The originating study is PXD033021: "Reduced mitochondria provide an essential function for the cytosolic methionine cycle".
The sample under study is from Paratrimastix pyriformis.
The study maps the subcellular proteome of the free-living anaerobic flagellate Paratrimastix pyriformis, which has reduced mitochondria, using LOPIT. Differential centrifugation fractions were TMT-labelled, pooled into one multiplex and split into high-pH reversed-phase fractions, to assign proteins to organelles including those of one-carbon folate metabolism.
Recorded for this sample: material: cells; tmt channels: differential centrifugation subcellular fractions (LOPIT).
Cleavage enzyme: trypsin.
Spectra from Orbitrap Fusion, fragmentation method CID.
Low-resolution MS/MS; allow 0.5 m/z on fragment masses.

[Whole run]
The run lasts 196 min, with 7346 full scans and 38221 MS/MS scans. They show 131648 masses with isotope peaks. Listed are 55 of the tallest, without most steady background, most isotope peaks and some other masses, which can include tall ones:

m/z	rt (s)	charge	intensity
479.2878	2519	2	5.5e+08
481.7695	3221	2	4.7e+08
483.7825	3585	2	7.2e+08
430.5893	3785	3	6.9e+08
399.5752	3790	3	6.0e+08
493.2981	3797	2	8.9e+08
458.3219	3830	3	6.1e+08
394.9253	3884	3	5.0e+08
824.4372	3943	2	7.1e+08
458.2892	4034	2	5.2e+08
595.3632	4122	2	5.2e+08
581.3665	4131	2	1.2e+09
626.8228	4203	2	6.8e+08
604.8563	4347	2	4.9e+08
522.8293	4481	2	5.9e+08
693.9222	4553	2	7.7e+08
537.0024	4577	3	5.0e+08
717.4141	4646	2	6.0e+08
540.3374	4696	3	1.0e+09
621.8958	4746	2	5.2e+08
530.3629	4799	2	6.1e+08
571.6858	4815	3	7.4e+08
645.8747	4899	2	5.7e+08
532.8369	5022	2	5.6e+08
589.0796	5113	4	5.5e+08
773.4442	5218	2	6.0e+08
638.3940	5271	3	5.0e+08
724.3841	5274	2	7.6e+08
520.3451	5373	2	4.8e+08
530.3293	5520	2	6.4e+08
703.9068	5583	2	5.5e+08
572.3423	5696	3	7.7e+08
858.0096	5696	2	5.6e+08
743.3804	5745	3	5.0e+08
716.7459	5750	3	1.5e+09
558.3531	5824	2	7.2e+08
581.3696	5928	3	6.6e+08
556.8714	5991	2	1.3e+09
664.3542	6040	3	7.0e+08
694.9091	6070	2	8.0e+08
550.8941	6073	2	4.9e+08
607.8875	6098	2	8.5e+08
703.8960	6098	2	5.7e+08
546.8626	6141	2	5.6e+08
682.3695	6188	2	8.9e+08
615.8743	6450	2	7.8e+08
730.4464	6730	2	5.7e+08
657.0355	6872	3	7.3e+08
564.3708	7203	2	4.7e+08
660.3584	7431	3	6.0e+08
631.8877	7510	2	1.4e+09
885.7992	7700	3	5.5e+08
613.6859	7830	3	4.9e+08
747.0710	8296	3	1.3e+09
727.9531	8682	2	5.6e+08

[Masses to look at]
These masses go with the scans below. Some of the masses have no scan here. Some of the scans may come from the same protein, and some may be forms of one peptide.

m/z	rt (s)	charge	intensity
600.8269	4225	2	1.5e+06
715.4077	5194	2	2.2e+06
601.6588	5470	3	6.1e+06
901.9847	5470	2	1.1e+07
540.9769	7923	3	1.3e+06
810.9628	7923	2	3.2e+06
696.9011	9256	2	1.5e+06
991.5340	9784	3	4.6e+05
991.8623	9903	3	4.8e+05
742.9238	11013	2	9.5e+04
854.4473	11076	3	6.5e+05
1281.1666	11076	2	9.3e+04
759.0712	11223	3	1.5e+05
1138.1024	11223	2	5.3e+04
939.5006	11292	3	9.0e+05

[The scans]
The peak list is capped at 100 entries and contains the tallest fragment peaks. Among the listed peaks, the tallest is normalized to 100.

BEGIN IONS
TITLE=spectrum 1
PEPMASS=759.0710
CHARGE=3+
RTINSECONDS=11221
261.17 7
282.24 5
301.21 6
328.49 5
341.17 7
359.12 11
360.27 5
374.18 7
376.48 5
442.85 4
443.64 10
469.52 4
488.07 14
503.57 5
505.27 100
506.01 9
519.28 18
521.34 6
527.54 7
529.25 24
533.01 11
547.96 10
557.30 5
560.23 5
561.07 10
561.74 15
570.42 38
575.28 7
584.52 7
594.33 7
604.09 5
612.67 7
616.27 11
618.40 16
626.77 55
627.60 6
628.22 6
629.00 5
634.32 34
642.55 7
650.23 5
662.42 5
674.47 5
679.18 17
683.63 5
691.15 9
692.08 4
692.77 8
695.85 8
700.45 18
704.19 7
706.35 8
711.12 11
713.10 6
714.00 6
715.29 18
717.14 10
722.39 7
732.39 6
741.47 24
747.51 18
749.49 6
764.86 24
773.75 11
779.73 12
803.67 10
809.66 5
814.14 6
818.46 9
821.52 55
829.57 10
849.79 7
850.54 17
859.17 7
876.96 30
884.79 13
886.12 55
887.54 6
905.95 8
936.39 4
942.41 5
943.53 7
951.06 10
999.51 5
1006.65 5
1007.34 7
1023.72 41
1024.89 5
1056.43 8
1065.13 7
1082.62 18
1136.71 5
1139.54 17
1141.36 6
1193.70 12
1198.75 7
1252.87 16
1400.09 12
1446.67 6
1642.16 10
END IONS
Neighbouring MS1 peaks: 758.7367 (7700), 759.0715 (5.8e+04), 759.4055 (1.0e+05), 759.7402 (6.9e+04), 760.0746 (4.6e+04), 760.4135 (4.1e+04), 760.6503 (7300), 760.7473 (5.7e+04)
Peptide call: (tmt)-TVVWNGPVGIFEIEPFNQ (0.99)
Interpreted peaks: 261.17 is y_2, 505.27 is y_4, 529.25 is b_3, 570.42 is b_9(2+), 616.27 is y_5-18, 626.77 is b_10(2+), 634.32 is y_5, 700.45 is b_11(2+), 715.29 is b_4, 747.51 is y_6, 764.86 is b_12(2+), 821.52 is b_13(2+), 829.57 is b_5, 876.96 is b_14-18(2+), 886.12 is b_14(2+), 1023.72 is y_8, 1024.89 is y_8 iso1, 1065.13 is b_17(2+), 1082.62 is b_8, 1136.71 is y_9, 1139.54 is b_9, 1193.70 is y_10, 1252.87 is b_10, 1446.67 is y_13, 1642.16 is b_13

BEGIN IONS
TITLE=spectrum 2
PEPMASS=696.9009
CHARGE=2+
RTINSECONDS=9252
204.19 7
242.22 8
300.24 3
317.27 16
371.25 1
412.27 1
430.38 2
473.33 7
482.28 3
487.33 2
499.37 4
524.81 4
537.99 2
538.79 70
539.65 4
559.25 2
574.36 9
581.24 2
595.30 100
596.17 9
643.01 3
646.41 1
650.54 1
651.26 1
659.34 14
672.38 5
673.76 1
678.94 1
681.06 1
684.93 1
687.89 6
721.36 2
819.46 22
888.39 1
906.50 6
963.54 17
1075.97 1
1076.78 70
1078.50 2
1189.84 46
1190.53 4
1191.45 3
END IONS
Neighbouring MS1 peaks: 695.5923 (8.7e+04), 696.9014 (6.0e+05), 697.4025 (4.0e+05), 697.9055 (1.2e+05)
Peptide call: (tmt)-TVELFSGIIQG (0.99)
Interpreted peaks: 204.19 is y_2, 300.24 is y_3-17, 317.27 is y_3, 487.33 is y_5, 559.25 is b_3, 574.36 is y_6, 672.38 is b_4, 687.89 is precursor-18(2+), 819.46 is b_5, 906.50 is b_6, 963.54 is y_9 or b_7, 1076.78 is b_8, 1189.84 is b_9

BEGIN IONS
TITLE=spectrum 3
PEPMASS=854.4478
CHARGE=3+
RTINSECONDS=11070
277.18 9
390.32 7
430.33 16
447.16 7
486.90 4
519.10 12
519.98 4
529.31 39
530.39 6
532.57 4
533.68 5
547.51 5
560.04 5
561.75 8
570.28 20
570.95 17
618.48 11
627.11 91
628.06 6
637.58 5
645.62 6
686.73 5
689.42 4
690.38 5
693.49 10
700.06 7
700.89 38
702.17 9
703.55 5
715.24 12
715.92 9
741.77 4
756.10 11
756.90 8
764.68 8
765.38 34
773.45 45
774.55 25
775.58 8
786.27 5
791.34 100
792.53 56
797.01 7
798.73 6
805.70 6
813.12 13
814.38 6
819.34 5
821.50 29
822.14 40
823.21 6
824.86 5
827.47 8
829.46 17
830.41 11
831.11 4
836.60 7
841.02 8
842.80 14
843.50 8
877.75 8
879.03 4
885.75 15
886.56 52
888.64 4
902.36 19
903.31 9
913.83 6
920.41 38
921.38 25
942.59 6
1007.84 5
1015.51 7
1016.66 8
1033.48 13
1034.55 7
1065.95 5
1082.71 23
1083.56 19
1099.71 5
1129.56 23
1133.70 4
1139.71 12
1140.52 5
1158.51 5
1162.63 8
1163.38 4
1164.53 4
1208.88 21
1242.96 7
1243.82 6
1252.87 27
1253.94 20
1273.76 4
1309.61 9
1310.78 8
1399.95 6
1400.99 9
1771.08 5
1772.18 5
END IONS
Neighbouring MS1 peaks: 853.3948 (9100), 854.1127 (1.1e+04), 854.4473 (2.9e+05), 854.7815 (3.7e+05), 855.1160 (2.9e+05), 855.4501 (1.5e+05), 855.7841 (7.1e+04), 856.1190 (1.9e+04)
Compared with scan 1, this peptide measures about 286.13 Da heavier. Recurring here: that scan's b_3, b_5, b_8, b_9, b_10, b_10(2+), b_11(2+) and b_13(2+). Shifted by that mass: that scan's y_4 to 791.34 (y_7 here), y_5 to 920.41 (y_8 here), y_6 to 1033.48 (y_9 here), y_8 to 1309.61 (y_11 here).
Peptide call: (tmt)-TVVWNGPVGIFEIEPFNQGTQ (0.99)
Interpreted peaks: 430.33 is b_2, 529.31 is b_3, 530.39 is b_3 iso1, 627.11 is b_10(2+), 700.89 is b_11(2+), 756.10 is b_12-18(2+), 765.38 is b_12(2+), 791.34 is y_7, 792.53 is y_7 iso1, 821.50 is b_13(2+), 829.46 is b_5, 830.41 is b_5 iso1, 886.56 is b_6, 902.36 is y_8-18, 903.31 is y_8-18 iso1, 920.41 is y_8, 921.38 is y_8 iso1, 1015.51 is y_9-18, 1033.48 is y_9, 1034.55 is y_9 iso1, 1082.71 is b_8, 1083.56 is b_8 iso1, 1129.56 is b_18(2+), 1139.71 is b_9, 1140.52 is b_9 iso1, 1162.63 is y_10, 1252.87 is b_10, 1253.94 is b_10 iso1, 1309.61 is y_11, 1310.78 is y_11 iso1, 1399.95 is b_11, 1771.08 is b_14, 1772.18 is b_14 iso1

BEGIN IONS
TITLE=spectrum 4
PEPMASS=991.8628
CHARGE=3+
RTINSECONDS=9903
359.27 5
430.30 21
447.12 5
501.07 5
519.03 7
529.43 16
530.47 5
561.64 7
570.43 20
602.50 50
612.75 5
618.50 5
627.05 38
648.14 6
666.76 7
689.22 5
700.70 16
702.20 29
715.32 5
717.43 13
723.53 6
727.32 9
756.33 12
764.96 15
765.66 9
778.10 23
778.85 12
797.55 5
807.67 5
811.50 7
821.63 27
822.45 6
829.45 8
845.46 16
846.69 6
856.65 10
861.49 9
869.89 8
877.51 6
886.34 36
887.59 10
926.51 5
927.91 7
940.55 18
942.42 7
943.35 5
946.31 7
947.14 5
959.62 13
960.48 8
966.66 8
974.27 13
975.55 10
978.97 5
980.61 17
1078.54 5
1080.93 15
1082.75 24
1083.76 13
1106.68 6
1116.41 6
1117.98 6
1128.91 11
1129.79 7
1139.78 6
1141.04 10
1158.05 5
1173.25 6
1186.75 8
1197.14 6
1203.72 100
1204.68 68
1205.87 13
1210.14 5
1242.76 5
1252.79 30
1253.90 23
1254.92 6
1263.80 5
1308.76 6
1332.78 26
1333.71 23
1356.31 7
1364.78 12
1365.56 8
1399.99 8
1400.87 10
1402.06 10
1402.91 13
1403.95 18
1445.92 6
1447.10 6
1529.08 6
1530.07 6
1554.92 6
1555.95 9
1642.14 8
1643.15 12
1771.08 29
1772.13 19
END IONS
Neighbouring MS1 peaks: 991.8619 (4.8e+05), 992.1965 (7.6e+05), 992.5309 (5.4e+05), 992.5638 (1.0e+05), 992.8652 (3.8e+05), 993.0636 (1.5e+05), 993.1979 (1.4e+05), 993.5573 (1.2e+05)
Compared with scan 3, this peptide measures about 412.24 Da heavier. The peaks in common include scan 3's b_9, b_10, b_10(2+), b_11, b_11(2+), b_12(2+), b_13(2+) and b_14. Moved by the same mass: scan 3's y_7 to 1203.72 (y_11 here), y_8 to 1332.78 (y_12 here), y_9 to 1445.92 (y_13 here).
Peptide call: (tmt)-TVVWNGPVGIFEIEPFNQGTQ(deam)AIAR (0.90)
Interpreted peaks: 359.27 is y_3, 430.30 is y_4, 529.43 is b_3, 530.47 is b_3 iso1, 570.43 is b_9(2+), 602.50 is y_11(2+), 627.05 is b_10(2+), 700.70 is b_11(2+), 717.43 is y_7, 723.53 is y_13(2+), 764.96 is b_12(2+), 811.50 is b_5-18, 821.63 is b_13(2+), 829.45 is b_5, 845.46 is y_8, 861.49 is y_15(2+), 886.34 is b_14(2+), 959.62 is y_9, 960.48 is y_9 iso1, 966.66 is b_7-17, 1082.75 is b_8, 1083.76 is b_8 iso1, 1106.68 is y_10, 1139.78 is b_9, 1203.72 is y_11, 1204.68 is y_11 iso1, 1252.79 is b_10, 1253.90 is b_10 iso1, 1332.78 is y_12, 1333.71 is y_12 iso1, 1364.78 is b_23(2+), 1399.99 is b_11, 1445.92 is y_13, 1447.10 is y_13 iso1, 1771.08 is b_14, 1772.13 is b_14 iso1

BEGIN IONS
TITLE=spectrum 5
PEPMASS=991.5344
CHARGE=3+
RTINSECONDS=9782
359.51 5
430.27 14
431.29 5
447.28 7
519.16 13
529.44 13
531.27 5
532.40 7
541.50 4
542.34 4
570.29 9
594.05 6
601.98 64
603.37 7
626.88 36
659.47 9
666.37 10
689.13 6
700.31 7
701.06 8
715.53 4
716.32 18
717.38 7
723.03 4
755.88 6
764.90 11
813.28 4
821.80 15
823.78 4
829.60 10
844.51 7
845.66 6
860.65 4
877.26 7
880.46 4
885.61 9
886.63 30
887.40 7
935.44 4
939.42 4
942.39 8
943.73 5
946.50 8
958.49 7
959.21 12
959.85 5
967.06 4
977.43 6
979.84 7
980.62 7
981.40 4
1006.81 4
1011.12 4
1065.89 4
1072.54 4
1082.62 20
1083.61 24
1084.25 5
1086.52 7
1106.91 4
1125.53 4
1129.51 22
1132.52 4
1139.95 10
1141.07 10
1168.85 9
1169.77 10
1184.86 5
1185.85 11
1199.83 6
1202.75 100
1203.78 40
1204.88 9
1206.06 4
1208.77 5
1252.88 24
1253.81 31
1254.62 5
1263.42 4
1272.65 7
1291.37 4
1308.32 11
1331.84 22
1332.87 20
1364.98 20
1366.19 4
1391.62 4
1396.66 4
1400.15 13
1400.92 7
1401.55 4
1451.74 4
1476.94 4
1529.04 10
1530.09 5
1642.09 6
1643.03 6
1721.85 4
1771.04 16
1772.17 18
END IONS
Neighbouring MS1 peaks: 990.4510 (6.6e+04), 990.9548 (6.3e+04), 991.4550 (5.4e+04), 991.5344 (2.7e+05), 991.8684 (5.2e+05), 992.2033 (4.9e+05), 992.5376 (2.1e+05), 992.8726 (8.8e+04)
Relative to scan 4, this peptide measures about 0.99 Da lighter. Shared peaks include that scan's b_8, b_9, b_10, b_10(2+), b_12(2+), b_13(2+), b_14 and y_13(2+).
Peptide call: (tmt)-TVVWNGPVGIFEIEPFNQGTQAIAR (0.99)
Interpreted peaks: 430.27 is y_4 or b_2, 529.44 is b_3, 601.98 is y_11(2+), 626.88 is b_10(2+), 659.47 is y_6, 666.37 is y_12(2+), 715.53 is b_4, 716.32 is y_7, 717.38 is y_7 iso1, 723.03 is y_13(2+), 764.90 is b_12(2+), 821.80 is b_13(2+), 829.60 is b_5, 844.51 is y_8, 886.63 is b_6, 958.49 is y_9, 1082.62 is b_8, 1129.51 is b_18(2+) or y_21(2+), 1139.95 is b_9, 1202.75 is y_11, 1203.78 is y_11 iso1, 1252.88 is b_10, 1331.84 is y_12, 1332.87 is y_12 iso1, 1400.15 is b_24(2+), 1529.04 is b_12, 1530.09 is b_12 iso1, 1642.09 is b_13, 1643.03 is b_13 iso1, 1771.04 is b_14, 1772.17 is b_14 iso1

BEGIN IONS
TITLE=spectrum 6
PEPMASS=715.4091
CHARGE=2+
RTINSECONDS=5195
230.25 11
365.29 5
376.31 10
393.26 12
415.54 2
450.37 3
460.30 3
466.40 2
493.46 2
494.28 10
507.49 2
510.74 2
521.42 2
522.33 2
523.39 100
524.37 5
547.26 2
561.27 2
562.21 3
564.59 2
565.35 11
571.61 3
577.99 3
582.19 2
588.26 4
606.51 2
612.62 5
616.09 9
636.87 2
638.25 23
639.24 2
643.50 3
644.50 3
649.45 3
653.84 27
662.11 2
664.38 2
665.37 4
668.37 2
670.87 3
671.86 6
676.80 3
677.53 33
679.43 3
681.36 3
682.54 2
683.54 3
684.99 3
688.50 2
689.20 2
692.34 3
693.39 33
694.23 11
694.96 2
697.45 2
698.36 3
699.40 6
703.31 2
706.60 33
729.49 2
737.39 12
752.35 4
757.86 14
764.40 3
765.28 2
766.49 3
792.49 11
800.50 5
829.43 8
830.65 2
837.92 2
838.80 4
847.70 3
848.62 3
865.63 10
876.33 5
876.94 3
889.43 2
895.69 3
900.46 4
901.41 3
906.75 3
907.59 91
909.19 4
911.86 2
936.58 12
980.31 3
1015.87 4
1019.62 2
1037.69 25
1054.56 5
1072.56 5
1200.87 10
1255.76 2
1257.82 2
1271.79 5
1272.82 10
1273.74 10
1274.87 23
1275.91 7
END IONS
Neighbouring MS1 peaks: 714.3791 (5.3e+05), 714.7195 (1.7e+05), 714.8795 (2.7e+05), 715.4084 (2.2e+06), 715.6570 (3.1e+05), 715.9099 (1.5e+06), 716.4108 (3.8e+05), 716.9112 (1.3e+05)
Peptide call: (tmt)-YTAQVDFK(tmt) (0.99)
Interpreted peaks: 365.29 is a_1, 376.31 is y_1, 393.26 is b_1, 494.28 is b_2, 523.39 is y_2, 524.37 is y_2 iso1, 547.26 is b_3-18, 565.35 is b_3, 638.25 is y_3, 639.24 is y_3 iso1, 665.37 is a_4, 693.39 is b_4, 694.23 is b_4 iso1, 706.60 is precursor-18(2+), 737.39 is y_4, 792.49 is b_5, 865.63 is y_5, 907.59 is b_6, 936.58 is y_6, 1019.62 is y_7-18, 1037.69 is y_7, 1054.56 is b_7

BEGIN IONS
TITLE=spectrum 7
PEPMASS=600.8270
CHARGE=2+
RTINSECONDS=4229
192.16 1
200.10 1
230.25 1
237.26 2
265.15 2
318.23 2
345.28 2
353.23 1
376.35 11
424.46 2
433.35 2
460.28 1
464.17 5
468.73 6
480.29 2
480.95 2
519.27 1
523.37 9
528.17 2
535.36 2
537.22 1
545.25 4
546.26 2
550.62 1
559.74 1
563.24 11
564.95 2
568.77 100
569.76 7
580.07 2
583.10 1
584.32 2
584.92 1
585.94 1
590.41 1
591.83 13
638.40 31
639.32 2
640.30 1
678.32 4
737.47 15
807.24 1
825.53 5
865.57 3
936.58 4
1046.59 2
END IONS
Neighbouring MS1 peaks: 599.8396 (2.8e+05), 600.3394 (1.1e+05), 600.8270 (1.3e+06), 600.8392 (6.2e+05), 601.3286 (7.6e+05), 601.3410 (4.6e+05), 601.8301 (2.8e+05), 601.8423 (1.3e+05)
Against scan 6, the neutral mass is about 229.16 Da lighter. Shared peaks include scan 6's y_1, y_2, y_3, y_4, y_5 and y_6. Moved by the same mass: scan 6's b_2 to 265.15, b_4 to 464.17, b_5 to 563.24, b_6 to 678.32, b_7 to 825.53.
Peptide call: YTAQVDFK(tmt) (0.99)
Interpreted peaks: 265.15 is b_2, 318.23 is b_3-18, 376.35 is y_1, 464.17 is b_4, 468.73 is y_6(2+), 523.37 is y_2, 545.25 is b_5-18, 563.24 is b_5, 591.83 is precursor-18(2+), 638.40 is y_3, 639.32 is y_3 iso1, 678.32 is b_6, 737.47 is y_4, 825.53 is b_7, 865.57 is y_5, 936.58 is y_6

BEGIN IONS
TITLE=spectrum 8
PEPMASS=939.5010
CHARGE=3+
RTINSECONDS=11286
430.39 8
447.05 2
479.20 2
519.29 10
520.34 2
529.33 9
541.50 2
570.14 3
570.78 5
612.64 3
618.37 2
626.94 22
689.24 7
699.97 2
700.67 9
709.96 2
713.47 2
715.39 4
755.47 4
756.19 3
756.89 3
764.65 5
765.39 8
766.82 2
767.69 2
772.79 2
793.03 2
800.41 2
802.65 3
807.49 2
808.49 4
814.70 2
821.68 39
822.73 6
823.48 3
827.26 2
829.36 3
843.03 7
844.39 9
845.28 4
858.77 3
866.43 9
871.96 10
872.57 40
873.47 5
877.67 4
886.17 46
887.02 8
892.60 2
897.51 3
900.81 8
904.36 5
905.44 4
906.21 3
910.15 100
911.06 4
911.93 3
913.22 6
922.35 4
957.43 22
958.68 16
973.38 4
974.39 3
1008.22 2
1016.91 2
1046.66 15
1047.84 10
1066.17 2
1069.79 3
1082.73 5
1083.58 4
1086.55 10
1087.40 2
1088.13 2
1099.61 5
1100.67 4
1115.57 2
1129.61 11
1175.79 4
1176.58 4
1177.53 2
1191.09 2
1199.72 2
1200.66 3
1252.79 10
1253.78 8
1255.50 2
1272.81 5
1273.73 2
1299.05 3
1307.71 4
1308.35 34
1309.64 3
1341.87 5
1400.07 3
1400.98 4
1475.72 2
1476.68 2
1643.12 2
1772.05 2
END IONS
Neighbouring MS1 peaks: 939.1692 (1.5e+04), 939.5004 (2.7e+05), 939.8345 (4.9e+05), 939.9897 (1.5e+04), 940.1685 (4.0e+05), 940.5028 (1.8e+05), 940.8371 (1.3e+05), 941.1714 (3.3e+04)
Against scan 5, the neutral mass is about 156.10 Da lighter. The peaks in common include that scan's b_3, b_4, b_8, b_10, b_10(2+) and b_13(2+). Shifted by that mass: scan 5's y_9 to 802.65 (y_8 here), y_11 to 1046.66 (y_10 here), y_12 to 1175.79 (y_11 here).
Peptide call: (tmt)-TVVWNGPVGIFEIEPFNQGTQAIA (0.90)
Interpreted peaks: 430.39 is b_2, 529.33 is b_3, 626.94 is b_10(2+), 700.67 is b_11(2+) or y_13-18(2+), 715.39 is b_4, 802.65 is y_8, 821.68 is b_13(2+), 886.17 is b_14(2+), 1008.22 is b_16(2+), 1046.66 is y_10, 1047.84 is y_10 iso1, 1082.73 is b_8, 1175.79 is y_11, 1252.79 is b_10, 1253.78 is b_10 iso1, 1307.71 is b_22(2+)

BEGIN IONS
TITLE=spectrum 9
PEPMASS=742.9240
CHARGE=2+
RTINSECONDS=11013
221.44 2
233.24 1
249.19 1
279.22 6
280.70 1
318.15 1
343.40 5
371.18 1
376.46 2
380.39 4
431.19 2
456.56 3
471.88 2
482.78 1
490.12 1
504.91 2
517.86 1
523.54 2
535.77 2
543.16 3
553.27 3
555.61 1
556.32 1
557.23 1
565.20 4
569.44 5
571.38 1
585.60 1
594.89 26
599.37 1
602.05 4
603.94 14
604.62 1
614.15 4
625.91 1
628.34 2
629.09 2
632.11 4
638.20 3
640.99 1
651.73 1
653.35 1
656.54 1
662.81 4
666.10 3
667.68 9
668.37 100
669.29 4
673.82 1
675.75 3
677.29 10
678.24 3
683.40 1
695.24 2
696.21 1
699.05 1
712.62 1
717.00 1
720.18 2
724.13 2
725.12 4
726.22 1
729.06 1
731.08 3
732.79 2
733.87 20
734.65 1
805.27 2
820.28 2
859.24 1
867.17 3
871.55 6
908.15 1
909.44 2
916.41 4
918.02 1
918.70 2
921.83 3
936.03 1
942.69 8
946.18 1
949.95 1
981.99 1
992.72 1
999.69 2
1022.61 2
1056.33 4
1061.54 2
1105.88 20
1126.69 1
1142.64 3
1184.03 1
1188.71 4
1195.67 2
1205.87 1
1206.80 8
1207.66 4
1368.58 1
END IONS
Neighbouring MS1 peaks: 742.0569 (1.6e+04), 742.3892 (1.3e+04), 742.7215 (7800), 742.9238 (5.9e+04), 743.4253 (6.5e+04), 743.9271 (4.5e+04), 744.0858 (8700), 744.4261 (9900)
Peptide call: (tmt)-LLIGGGMAYTFL (0.99)
Interpreted peaks: 279.22 is y_2, 343.40 is b_1, 380.39 is y_3, 456.56 is b_2, 543.16 is y_4, 569.44 is b_3, 733.87 is precursor-18(2+), 871.55 is b_7, 916.41 is y_9, 942.69 is b_8, 1105.88 is b_9, 1142.64 is y_11, 1188.71 is b_10-18, 1206.80 is b_10, 1207.66 is b_10 iso1

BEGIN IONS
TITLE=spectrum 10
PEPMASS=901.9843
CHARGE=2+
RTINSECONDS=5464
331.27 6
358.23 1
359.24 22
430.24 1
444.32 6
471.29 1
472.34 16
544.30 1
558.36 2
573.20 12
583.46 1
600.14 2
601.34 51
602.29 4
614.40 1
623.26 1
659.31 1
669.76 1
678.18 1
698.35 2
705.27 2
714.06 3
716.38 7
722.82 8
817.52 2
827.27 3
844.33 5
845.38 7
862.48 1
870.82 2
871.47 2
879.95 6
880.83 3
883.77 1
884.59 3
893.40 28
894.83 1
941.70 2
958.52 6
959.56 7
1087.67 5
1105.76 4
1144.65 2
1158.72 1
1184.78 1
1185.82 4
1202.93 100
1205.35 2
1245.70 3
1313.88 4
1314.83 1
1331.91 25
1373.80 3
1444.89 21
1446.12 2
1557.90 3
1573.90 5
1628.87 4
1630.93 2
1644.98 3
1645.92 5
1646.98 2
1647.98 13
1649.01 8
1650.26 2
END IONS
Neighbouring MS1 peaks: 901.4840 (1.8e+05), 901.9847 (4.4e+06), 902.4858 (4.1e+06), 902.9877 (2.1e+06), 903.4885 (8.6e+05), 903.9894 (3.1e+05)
Compared with scan 5, this peptide measures about 1169.63 Da lighter. The peaks in common include that scan's y_7, y_8, y_9, y_11, y_12 and y_13(2+). Shifted by that mass: scan 5's b_13 to 472.34 (b_2 here), b_14 to 601.34 (b_3 here).
Peptide call: (tmt)-EIEPFNQGTQAIAR (0.99)
Interpreted peaks: 331.27 is a_1, 359.24 is b_1 or y_3, 444.32 is a_2, 472.34 is b_2, 558.36 is y_5, 573.20 is a_3, 601.34 is b_3, 602.29 is b_3 iso1, 716.38 is y_7, 722.82 is y_13(2+), 817.52 is a_5, 844.33 is y_8, 845.38 is b_5, 958.52 is y_9, 959.56 is b_6, 1105.76 is y_10, 1144.65 is b_8, 1185.82 is y_11-17, 1202.93 is y_11, 1245.70 is b_9, 1313.88 is y_12-18, 1314.83 is y_12-18 iso1, 1331.91 is y_12, 1373.80 is b_10, 1444.89 is y_13 or b_11, 1557.90 is b_12, 1628.87 is b_13

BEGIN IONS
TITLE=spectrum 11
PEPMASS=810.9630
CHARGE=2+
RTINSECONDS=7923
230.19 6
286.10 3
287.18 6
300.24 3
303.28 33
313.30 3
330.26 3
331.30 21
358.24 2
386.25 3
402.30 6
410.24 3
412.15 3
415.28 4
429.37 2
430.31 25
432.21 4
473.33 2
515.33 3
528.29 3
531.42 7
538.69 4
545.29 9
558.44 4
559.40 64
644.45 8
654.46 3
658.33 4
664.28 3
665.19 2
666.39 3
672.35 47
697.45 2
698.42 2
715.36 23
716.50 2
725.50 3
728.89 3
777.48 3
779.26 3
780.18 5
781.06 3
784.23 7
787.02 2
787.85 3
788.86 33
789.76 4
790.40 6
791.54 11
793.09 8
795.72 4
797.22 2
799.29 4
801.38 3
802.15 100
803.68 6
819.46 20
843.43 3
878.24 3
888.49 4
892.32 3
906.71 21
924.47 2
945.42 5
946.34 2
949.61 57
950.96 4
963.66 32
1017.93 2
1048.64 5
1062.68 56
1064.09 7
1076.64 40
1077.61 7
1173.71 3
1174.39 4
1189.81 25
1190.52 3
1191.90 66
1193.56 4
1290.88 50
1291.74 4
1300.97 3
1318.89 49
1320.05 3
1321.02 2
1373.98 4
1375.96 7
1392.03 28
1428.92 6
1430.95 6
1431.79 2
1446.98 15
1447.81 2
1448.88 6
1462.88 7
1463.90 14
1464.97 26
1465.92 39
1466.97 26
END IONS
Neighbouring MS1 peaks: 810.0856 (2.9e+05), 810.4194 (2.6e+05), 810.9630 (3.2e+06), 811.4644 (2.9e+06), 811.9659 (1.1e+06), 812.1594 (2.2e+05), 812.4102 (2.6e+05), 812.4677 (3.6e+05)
Compared with scan 2, the neutral mass is about 228.12 Da heavier. Recurring here: that scan's b_3, b_4, b_5, b_6, b_8 and b_9. Moved by the same mass: scan 2's y_2 to 432.21 (y_4 here), y_3 to 545.29 (y_5 here), y_5 to 715.36 (y_7 here).
Peptide call: (tmt)-TVELFSGIIQ(deam)GAR (0.99)
Interpreted peaks: 303.28 is y_3 or a_1, 331.30 is b_1, 415.28 is y_4-17, 430.31 is b_2, 432.21 is y_4, 531.42 is a_3, 545.29 is y_5, 559.40 is b_3, 644.45 is a_4, 654.46 is b_4-18, 658.33 is y_6, 672.35 is b_4, 698.42 is y_7-17, 715.36 is y_7, 716.50 is y_7 iso1, 791.54 is a_5, 802.15 is precursor-18(2+), 819.46 is b_5, 888.49 is b_6-18, 906.71 is b_6, 949.61 is y_9, 963.66 is b_7, 1062.68 is y_10, 1076.64 is b_8, 1077.61 is b_8 iso1, 1173.71 is y_11-18, 1189.81 is b_9, 1191.90 is y_11, 1290.88 is y_12, 1291.74 is y_12 iso1, 1318.89 is b_10, 1320.05 is b_10 iso1, 1375.96 is b_11, 1428.92 is b_12-18, 1446.98 is b_12, 1447.81 is b_12 iso1

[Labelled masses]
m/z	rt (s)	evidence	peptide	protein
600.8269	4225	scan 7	YTAQVDFK(tmt)	PGK
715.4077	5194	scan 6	(tmt)-YTAQVDFK(tmt)	PGK
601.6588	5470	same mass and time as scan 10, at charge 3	(tmt)-EIEPFNQGTQAIAR	PGK
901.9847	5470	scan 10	(tmt)-EIEPFNQGTQAIAR	PGK
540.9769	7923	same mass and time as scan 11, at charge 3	(tmt)-TVELFSGIIQ(deam)GAR	PGK
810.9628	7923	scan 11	(tmt)-TVELFSGIIQ(deam)GAR	PGK
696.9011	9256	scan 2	(tmt)-TVELFSGIIQG	PGK
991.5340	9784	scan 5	(tmt)-TVVWNGPVGIFEIEPFNQGTQAIAR	PGK
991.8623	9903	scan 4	(tmt)-TVVWNGPVGIFEIEPFNQGTQ(deam)AIAR	PGK
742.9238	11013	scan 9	(tmt)-LLIGGGMAYTFL	PGK
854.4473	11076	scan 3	(tmt)-TVVWNGPVGIFEIEPFNQGTQ	PGK
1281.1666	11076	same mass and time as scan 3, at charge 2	(tmt)-TVVWNGPVGIFEIEPFNQGTQ	PGK
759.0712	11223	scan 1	(tmt)-TVVWNGPVGIFEIEPFNQ	PGK
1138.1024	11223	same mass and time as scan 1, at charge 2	(tmt)-TVVWNGPVGIFEIEPFNQ	PGK
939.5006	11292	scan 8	(tmt)-TVVWNGPVGIFEIEPFNQGTQAIA	PGK

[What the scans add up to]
- Scans 1, 2, 3, 4, 5, 6, 7, 8, 9, 10 and 11: 9 peptides of Phosphoglycerate kinase (PGK, A0SNX2). These scans cover residues 217-228, 267-274 and 303-340 of its 401 residues.